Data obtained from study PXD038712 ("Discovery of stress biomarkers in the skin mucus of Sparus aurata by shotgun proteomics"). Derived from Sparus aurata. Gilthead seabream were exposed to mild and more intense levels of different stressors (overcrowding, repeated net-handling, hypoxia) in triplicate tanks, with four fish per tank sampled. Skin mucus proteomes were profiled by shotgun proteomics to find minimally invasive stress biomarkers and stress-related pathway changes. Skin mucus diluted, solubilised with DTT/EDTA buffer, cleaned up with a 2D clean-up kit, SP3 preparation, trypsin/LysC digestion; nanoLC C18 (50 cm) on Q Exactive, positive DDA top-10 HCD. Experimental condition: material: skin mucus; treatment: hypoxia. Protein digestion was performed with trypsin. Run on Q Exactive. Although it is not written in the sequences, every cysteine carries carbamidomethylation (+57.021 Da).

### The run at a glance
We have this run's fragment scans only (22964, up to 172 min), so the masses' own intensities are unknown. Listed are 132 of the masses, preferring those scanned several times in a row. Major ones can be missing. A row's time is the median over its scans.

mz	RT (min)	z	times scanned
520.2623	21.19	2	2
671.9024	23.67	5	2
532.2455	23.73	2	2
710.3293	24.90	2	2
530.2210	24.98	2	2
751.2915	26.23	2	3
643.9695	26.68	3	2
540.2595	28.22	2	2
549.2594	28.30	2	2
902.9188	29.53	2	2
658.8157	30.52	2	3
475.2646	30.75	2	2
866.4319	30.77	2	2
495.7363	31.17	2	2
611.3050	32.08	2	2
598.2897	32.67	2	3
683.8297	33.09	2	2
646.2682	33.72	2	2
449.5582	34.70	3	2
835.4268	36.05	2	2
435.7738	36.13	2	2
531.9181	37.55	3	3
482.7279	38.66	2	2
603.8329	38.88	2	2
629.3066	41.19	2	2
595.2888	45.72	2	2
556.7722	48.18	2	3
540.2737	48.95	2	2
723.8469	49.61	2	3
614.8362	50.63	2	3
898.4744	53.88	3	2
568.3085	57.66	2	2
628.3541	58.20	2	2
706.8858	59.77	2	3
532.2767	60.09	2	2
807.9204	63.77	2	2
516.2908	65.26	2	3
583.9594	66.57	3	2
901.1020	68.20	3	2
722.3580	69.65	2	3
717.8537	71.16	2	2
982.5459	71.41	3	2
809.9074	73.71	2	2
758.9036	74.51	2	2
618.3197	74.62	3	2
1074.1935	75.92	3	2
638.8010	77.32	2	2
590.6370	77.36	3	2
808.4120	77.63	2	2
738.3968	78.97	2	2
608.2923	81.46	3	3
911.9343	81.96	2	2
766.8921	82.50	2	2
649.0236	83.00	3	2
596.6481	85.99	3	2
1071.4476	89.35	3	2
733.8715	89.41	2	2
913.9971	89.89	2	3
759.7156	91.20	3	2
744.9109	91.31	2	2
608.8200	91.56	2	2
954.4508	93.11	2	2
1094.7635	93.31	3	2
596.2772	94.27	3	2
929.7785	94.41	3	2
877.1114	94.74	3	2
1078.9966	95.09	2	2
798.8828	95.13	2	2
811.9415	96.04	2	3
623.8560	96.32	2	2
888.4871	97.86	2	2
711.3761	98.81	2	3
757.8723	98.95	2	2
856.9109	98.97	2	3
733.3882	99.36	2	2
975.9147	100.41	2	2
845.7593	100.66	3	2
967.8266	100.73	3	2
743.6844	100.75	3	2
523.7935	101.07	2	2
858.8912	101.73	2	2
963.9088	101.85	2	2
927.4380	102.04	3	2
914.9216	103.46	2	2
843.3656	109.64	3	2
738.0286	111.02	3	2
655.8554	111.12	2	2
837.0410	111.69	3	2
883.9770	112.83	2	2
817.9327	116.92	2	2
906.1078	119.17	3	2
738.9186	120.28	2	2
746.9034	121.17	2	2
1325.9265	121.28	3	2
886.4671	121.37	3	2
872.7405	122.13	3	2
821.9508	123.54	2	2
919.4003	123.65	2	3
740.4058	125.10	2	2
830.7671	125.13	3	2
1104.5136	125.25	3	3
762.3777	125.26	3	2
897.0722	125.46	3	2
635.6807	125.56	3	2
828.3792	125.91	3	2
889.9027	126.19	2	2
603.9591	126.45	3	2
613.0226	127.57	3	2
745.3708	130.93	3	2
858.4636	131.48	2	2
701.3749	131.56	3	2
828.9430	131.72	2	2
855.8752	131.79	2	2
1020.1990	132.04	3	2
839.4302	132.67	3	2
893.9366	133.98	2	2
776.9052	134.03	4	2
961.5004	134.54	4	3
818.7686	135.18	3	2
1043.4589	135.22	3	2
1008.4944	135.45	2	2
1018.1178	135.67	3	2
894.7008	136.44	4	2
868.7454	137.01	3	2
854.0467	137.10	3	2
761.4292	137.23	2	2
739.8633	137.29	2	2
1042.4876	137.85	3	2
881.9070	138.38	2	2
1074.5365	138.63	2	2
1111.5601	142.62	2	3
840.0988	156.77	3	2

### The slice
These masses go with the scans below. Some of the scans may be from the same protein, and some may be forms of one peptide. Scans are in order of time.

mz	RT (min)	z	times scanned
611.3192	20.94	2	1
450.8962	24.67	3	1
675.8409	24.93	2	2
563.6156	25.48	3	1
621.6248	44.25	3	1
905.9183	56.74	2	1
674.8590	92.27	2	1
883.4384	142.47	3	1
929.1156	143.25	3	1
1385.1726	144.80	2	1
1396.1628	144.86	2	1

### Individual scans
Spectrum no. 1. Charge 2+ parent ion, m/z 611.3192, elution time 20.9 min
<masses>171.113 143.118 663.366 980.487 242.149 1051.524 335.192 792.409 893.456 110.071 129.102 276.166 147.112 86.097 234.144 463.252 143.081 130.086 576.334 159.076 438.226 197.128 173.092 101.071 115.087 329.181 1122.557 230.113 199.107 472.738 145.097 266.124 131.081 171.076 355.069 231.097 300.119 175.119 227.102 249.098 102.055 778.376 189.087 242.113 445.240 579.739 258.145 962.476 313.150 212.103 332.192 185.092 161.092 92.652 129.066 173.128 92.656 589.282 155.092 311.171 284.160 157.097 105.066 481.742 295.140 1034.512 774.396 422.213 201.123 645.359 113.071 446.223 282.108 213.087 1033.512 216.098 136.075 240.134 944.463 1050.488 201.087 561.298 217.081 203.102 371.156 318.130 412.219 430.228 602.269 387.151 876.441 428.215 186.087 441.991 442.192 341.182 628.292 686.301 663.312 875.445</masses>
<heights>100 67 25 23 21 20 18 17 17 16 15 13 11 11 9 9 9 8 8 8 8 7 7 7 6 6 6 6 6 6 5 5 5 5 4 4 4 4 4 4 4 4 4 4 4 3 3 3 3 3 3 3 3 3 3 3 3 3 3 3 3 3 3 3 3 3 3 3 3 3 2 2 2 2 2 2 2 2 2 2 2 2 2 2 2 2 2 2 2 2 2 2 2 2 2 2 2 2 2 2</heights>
Suggested sequence: VAASTESLQTSK - confident
From: Keratin 15 (krt94, A0A671TYG0) (or a close relative)
Peaks accounted for: 147.112 y1, 234.144 y2, 335.192 y3, 463.252 y4, 576.334 y5, 663.366 y6, 792.409 y7, 893.456 y8, 980.487 y9, 1051.524 y10, 1122.557 y11, 171.113 b2, 242.149 b3, 329.181 b4, 430.228 b5, 129.102 y1-H2O, 130.086 y1-NH3, 445.240 y4-H2O, 446.223 y4-NH3, 645.359 y6-H2O, 774.396 y7-H2O, 875.445 y8-H2O, 438.226 y8-H2O(2+), 962.476 y9-H2O, 481.742 y9-H2O(2+), 1033.512 y10-H2O, 311.171 b4-H2O, 412.219 b5-H2O, 628.292 b7-H2O, 143.118 a2, 115.087 internal AA-CO, 131.081 internal AS-CO, 143.081 internal AA, 159.076 internal AS, 161.092 internal ST-CO, 171.076 internal ST-H2O, 173.128 internal SL-CO, 189.087 internal ST, 201.123 internal SL, 203.102 internal TE-CO, 212.103 internal QT-H2O, 213.087 internal TE-H2O, 217.081 internal ES, 230.113 internal QT, 231.097 internal TE, 300.119 internal STE-H2O, 318.130 internal STE, 86.097 immonium L/I, 101.071 immonium Q, 102.055 immonium E, 876.441 y8-H2O isotope, 1034.512 y10-H2O isotope

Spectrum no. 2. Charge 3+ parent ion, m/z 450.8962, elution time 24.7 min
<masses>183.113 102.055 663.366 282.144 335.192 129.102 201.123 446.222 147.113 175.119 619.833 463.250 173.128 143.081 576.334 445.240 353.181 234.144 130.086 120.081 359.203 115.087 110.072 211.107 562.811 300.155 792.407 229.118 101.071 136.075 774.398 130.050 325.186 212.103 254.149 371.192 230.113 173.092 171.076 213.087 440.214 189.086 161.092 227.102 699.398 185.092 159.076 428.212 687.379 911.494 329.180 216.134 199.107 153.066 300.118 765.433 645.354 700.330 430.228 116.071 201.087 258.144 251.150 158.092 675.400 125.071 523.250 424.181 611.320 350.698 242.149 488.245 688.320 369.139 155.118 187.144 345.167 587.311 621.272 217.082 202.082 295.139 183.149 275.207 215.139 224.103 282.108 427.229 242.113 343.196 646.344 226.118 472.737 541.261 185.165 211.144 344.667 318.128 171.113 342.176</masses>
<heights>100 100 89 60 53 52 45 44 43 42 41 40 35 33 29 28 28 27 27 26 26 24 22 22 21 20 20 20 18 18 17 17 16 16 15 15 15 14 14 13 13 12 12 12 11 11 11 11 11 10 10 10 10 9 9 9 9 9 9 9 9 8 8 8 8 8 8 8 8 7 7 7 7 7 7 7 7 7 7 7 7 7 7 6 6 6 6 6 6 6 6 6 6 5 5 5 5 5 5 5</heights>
Relative to scan 1, the neutral mass is about 129.04 Da heavier. The peaks in common include that scan's y1, y2, y3, y4, y5, y6 and y7. Moved by the same mass: that scan's b2 to 300.155 (b3 here), b3 to 371.192 (b4 here).
Suggested sequence: EVAASTESLQTSK - confident
From: Keratin 15 (krt94, A0A671TYG0) (or a close relative)
Peaks accounted for: 147.113 y1, 234.144 y2, 335.192 y3, 463.250 y4, 576.334 y5, 663.366 y6, 792.407 y7, 611.320 y12(2+), 229.118 b2, 300.155 b3, 371.192 b4, 688.320 b7, 129.102 y1-H2O, 130.086 y1-NH3, 216.134 y2-H2O, 445.240 y4-H2O, 446.222 y4-NH3, 645.354 y6-H2O, 646.344 y6-NH3, 774.398 y7-H2O, 211.107 b2-H2O, 282.144 b3-H2O, 353.181 b4-H2O, 440.214 b5-H2O, 541.261 b6-H2O, 102.055 a1, 201.123 a2, 343.196 a4, 115.087 internal AA-CO, 143.081 internal AA, 159.076 internal AS, 161.092 internal ST-CO, 171.076 internal ST-H2O, 171.113 internal VA, 189.086 internal ST, 212.103 internal QT-H2O, 217.082 internal ES, 230.113 internal QT, 242.149 internal LQ, 300.118 internal STE-H2O, 318.128 internal STE, 329.180 internal SLQ, 430.228 internal SLQT, 101.071 immonium Q
Probably mixed in: LNGRPINVEPSR, 3+, precursor 451.25. Ions: 175.119 y1, 359.203 y3, 488.245 y4, 587.311 y5, 765.433 b7, 911.494 y8

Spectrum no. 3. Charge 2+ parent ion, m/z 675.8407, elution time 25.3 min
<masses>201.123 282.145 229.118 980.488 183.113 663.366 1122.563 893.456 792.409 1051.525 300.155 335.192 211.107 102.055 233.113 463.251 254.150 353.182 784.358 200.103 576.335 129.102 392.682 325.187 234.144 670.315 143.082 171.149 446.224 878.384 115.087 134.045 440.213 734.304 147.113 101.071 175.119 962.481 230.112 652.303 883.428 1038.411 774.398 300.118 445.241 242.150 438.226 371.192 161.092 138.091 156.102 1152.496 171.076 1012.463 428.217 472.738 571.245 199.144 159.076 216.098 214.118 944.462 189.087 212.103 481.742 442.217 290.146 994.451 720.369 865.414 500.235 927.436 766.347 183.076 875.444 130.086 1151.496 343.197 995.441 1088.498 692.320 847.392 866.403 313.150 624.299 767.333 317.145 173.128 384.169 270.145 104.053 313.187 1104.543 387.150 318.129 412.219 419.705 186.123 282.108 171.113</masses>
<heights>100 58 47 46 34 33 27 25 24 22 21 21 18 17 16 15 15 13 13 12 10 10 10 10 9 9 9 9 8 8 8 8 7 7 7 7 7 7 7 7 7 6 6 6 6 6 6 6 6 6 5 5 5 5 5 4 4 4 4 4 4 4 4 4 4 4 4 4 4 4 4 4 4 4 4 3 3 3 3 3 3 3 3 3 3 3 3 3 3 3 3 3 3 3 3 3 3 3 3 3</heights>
Same neutral mass as scan 2, in a different charge state. The peaks in common include that scan's b4, y1, y2, y3, y4, y5, y6 and y7.
Suggested sequence: EVAASTESLQTSK - confident
From: Keratin 15 (krt94, A0A671TYG0) (or a close relative)
Peaks accounted for: 147.113 y1, 234.144 y2, 335.192 y3, 463.251 y4, 576.335 y5, 663.366 y6, 792.409 y7, 893.456 y8, 980.488 y9, 1051.525 y10, 1122.563 y11, 229.118 b2, 300.155 b3, 371.192 b4, 129.102 y1-H2O, 130.086 y1-NH3, 445.241 y4-H2O, 446.224 y4-NH3, 774.398 y7-H2O, 875.444 y8-H2O, 438.226 y8-H2O(2+), 962.481 y9-H2O, 481.742 y9-H2O(2+), 1104.543 y11-H2O, 211.107 b2-H2O, 282.145 b3-H2O, 353.182 b4-H2O, 440.213 b5-H2O, 102.055 a1, 201.123 a2, 343.197 a4, 115.087 internal AA-CO, 143.082 internal AA, 159.076 internal AS, 161.092 internal ST-CO, 171.076 internal ST-H2O, 171.113 internal VA, 189.087 internal ST, 212.103 internal QT-H2O, 230.112 internal QT, 242.150 internal LQ, 300.118 internal STE-H2O, 317.145 internal QTS, 318.129 internal STE, 101.071 immonium Q

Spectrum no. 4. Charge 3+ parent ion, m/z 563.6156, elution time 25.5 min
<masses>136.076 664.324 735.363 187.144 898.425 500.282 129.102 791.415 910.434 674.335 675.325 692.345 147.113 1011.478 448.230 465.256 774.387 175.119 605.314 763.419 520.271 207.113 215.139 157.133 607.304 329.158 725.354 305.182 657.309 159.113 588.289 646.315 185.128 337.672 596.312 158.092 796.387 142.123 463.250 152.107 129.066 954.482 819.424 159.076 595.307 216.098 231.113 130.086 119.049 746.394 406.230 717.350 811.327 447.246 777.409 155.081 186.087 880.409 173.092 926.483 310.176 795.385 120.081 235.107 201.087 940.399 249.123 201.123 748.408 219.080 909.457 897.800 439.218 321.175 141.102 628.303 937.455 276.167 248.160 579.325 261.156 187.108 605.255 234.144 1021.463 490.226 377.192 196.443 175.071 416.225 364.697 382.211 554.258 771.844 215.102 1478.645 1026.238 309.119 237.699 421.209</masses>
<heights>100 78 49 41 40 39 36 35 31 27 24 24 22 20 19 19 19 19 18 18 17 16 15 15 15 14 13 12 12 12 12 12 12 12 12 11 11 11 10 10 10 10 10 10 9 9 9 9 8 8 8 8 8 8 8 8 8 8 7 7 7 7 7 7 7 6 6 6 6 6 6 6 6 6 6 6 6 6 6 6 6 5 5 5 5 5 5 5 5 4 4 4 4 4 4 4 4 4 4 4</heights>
Suggested sequence: RGYAR[Deamidated]SVYAGSGGTGTK - probable
From: Keratin 15 (krt94, A0A671TYG0) (or a close relative)
Peaks accounted for: 147.113 y1, 248.160 y2, 305.182 y3, 406.230 y4, 463.250 y5, 520.271 y6, 607.304 y7, 664.324 y8, 735.363 y9, 898.425 y10, 377.192 b3, 448.230 b4, 605.314 b5, 692.345 b6, 791.415 b7, 954.482 b8, 129.102 y1-H2O, 130.086 y1-NH3, 646.315 y8-H2O, 717.350 y9-H2O, 880.409 y10-H2O, 588.289 b5-NH3, 674.335 b6-H2O, 675.325 b6-NH3, 337.672 b6-H2O(2+), 774.387 b7-NH3, 937.455 b8-NH3, 763.419 a7, 926.483 a8, 129.066 internal AG, 159.076 internal GT, 159.113 internal SV-CO, 187.108 internal SV, 207.113 internal YA-CO, 216.098 internal AGS, 235.107 internal YA, 421.209 internal SVYA, 136.076 immonium Y

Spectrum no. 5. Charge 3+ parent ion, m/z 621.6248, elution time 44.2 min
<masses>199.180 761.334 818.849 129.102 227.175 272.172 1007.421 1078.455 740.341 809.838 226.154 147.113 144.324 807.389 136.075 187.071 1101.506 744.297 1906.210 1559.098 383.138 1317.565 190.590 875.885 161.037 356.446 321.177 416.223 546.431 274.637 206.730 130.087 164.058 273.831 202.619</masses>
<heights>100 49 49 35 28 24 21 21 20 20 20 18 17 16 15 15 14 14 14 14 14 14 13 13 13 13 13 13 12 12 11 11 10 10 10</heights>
Suggested sequence: LLDGEGSLASGTGSSTSSSK, carrying a sodium ion in place of a proton (+21.982 Da) at an undetermined site - possible
From: Keratin 15 (krt94, A0A671TYG0) (or a close relative), if the peptide is right
Peaks accounted for: 147.113 y1, 321.177 y3, 740.341 y8, 761.334 y17(2+), 818.849 y18(2+), 227.175 b2, 807.389 b8, 129.102 y1-H2O, 130.087 y1-NH3, 809.838 y18-H2O(2+), 199.180 a2

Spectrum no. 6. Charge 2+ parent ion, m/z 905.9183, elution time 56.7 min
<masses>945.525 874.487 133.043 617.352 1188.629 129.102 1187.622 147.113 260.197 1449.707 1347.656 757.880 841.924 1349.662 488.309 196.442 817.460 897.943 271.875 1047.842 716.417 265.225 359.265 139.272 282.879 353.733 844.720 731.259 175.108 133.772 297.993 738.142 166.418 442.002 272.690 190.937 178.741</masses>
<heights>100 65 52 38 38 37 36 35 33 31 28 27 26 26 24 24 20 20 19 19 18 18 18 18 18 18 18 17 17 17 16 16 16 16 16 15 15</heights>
Suggested sequence: TTCTCNQAGTVEEVLK - confident
From: Protein FAM111A-like (LOC115594854, A0A671VMC5)
Peaks accounted for: 147.113 y1, 260.197 y2, 359.265 y3, 488.309 y4, 617.352 y5, 716.417 y6, 817.460 y7, 874.487 y8, 945.525 y9, 1187.622 y11, 1347.656 y12, 129.102 y1-H2O, 175.108 a2, 133.043 immonium C(cam), 1188.629 y11 isotope

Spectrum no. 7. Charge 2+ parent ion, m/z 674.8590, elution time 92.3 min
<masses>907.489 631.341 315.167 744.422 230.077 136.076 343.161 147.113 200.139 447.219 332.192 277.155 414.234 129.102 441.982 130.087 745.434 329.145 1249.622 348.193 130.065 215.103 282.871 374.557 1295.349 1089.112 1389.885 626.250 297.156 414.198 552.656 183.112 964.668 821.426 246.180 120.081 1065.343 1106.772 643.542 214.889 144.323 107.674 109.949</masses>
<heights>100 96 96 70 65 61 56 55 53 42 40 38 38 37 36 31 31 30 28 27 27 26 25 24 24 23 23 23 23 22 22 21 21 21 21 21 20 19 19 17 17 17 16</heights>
Suggested sequence: VN[Deamidated]GGIYLAIDNAK - confident
From: Keratin 15 (krt94, A0A671TYG0) (or a close relative)
Peaks accounted for: 147.113 y1, 332.192 y3, 447.219 y4, 631.341 y6, 744.422 y7, 907.489 y8, 215.103 b2, 329.145 b4, 129.102 y1-H2O, 130.087 y1-NH3, 200.139 y2-H2O, 315.167 y3-NH3, 230.077 internal DN, 277.155 internal IY, 343.161 internal IDN, 348.193 internal YLA, 414.198 internal AIDN, 136.076 immonium Y

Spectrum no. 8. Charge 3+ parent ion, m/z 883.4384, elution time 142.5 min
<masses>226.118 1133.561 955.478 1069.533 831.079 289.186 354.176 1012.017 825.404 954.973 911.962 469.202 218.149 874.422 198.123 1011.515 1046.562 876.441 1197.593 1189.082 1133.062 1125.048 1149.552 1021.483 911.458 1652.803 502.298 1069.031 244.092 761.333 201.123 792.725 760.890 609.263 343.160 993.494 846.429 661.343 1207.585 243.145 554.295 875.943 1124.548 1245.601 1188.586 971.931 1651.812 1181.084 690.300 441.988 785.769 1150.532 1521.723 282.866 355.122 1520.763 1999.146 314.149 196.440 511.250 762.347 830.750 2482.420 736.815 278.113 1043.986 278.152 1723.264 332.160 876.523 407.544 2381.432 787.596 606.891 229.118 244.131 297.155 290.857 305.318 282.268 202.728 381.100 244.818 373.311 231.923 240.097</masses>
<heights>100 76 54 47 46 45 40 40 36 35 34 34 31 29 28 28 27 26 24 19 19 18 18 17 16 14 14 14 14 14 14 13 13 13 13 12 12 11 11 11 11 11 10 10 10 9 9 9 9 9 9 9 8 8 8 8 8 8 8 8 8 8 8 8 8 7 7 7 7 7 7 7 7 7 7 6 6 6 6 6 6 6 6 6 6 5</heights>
Suggested sequence: ASPQQDLSAVMAEIREQYENVAAK - confident
From: Keratin 15 (krt94, A0A671TYG0) (or a close relative)
Peaks accounted for: 218.149 y2, 289.186 y3, 502.298 y5, 1520.763 y13, 760.890 y13(2+), 1651.812 y14, 875.943 y15(2+), 911.458 y16(2+), 954.973 y17(2+), 1011.515 y18(2+), 1069.031 y19(2+), 1133.062 y20(2+), 1245.601 y22(2+), 830.750 y22(3+), 201.123 y2-NH3, 1124.548 y20-NH3(2+), 1188.586 y21-NH3(2+), 609.263 b6-H2O, 343.160 internal ENV, 354.176 internal PQQ, 469.202 internal PQQD, 911.962 y16(2+) isotope, 955.478 y17(2+) isotope, 1012.017 y18(2+) isotope, 1125.048 y20-NH3(2+) isotope, 1189.082 y21-NH3(2+) isotope, 1652.803 y14 isotope

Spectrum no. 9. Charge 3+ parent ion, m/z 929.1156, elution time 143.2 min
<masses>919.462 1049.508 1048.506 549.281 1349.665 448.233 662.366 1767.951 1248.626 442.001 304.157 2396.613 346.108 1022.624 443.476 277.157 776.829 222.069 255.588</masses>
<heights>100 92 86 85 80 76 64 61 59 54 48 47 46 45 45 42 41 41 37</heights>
Suggested sequence: YAM[Oxidation]QLQGLQCQVTSLEEQLTCLR - probable
From: Keratin 15 (krt94, A0A671TYG0) (or a close relative)
Peaks accounted for: 448.233 y3, 549.281 y4, 662.366 y5, 919.462 y7, 1048.506 y8, 1248.626 y10, 1349.665 y11, 1049.508 b9

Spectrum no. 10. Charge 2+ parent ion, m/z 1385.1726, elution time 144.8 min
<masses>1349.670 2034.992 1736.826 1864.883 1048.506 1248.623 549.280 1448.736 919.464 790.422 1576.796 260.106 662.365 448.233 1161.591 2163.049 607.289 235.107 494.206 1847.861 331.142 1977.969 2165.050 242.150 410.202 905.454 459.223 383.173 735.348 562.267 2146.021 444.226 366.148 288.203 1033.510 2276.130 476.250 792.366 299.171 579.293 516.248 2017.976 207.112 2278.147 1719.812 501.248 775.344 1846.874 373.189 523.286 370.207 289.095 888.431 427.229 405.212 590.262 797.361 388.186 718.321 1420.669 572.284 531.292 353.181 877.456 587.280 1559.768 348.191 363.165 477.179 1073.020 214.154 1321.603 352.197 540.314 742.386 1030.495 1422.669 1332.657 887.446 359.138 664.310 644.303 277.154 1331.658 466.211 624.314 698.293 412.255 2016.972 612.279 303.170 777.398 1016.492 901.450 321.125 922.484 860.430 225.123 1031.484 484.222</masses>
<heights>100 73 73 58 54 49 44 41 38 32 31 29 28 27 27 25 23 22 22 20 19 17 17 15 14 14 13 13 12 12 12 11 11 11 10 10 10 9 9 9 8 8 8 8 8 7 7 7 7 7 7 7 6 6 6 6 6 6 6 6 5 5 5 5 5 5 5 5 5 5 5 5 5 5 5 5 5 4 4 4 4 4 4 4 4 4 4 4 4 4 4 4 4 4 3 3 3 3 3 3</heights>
Relative to scan 9, the neutral mass is about 15.99 Da lighter. Recurring here: scan 9's y3, y4, y5, y7, y8, y10 and y11. Moved by the same mass: that scan's b9 to 1033.510.
Suggested sequence: YAMQLQGLQCQVTSLEEQLTCLR - confident
From: Keratin 15 (krt94, A0A671TYG0) (or a close relative)
Peaks accounted for: 288.203 y2, 448.233 y3, 549.280 y4, 662.365 y5, 790.422 y6, 919.464 y7, 1048.506 y8, 1161.591 y9, 1248.623 y10, 1349.670 y11, 1448.736 y12, 1576.796 y13, 1736.826 y14, 1864.883 y15, 1977.969 y16, 2034.992 y17, 2163.049 y18, 2276.130 y19, 235.107 b2, 366.148 b3, 494.206 b4, 607.289 b5, 735.348 b6, 792.366 b7, 905.454 b8, 1033.510 b9, 1321.603 b11, 1420.669 b12, 901.450 y7-H2O, 1030.495 y8-H2O, 1031.484 y8-NH3, 1331.658 y11-H2O, 1559.768 y13-NH3, 1719.812 y14-NH3, 1846.874 y15-H2O, 1847.861 y15-NH3, 2016.972 y17-H2O, 2017.976 y17-NH3, 2146.021 y18-NH3, 1073.020 y18-H2O(2+), 477.179 b4-NH3, 590.262 b5-NH3, 718.321 b6-NH3, 775.344 b7-NH3, 887.446 b8-H2O, 888.431 b8-NH3, 1016.492 b9-NH3, 207.112 a2, 466.211 a4, 579.293 a5, 877.456 a8, 214.154 internal QL-CO, 242.150 internal QL, 260.106 internal MQ, 289.095 internal QC, 299.171 internal LQG, 331.142 internal AMQ, 370.207 internal QLQ, 373.189 internal MQL, 412.255 internal LQGL, 427.229 internal QLQG, 444.226 internal AMQL, 501.248 internal MQLQ, 1332.657 y11-H2O isotope

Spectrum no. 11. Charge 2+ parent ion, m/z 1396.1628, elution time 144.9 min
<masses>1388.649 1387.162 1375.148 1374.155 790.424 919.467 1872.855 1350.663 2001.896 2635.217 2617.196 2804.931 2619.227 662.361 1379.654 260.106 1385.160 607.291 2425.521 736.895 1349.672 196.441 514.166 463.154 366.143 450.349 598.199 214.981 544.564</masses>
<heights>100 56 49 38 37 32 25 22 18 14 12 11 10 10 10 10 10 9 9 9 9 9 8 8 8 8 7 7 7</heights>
Suggested sequence: YAMQLQGLQCQVTSLEEQLTCLR + a sodium ion in place of a proton (+21.982 Da) (site open) - possible
From: Keratin 15 (krt94, A0A671TYG0) (or a close relative), if the peptide is right
Peaks accounted for: 662.361 y5, 790.424 y6, 919.467 y7, 366.143 b3, 607.291 b5, 1872.855 b16, 2001.896 b17, 2617.196 b22, 1387.162 precursor-H2O(2+)

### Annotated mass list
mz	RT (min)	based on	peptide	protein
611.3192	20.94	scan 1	VAASTESLQTSK	krt94 (or a close relative)
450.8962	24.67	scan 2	EVAASTESLQTSK	krt94 (or a close relative)
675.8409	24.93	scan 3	EVAASTESLQTSK	krt94 (or a close relative)
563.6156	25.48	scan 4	RGYAR[Deamidated]SVYAGSGGTGTK	krt94 (or a close relative)
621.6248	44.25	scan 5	LLDGEGSLASGTGSSTSSSK and a sodium ion in place of a proton (+21.982 Da), position not fixed by the fragments (only a guess)	krt94 (or a close relative), if the peptide is right
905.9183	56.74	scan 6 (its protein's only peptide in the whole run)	TTCTCNQAGTVEEVLK	Protein FAM111A-like (A0A671VMC5) (rests on one peptide)
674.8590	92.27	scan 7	VN[Deamidated]GGIYLAIDNAK	krt94 (or a close relative)
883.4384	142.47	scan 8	ASPQQDLSAVMAEIREQYENVAAK	krt94 (or a close relative)
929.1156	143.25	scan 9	YAM[Oxidation]QLQGLQCQVTSLEEQLTCLR	krt94 (or a close relative)
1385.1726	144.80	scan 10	YAMQLQGLQCQVTSLEEQLTCLR	krt94 (or a close relative)
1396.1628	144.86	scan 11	YAMQLQGLQCQVTSLEEQLTCLR and a sodium ion in place of a proton (+21.982 Da), position not fixed by the fragments (only a guess)	krt94 (or a close relative), if the peptide is right

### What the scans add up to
- Scans 1, 2, 3, 4, 7, 8, 9 and 10: 6 peptides of Keratin 15 (krt94, A0A671TYG0). These scans cover residues 36-52, 181-193, 273-296, 315-327 and 365-387 of its 457 residues. Scans 5 and 11 may belong here too.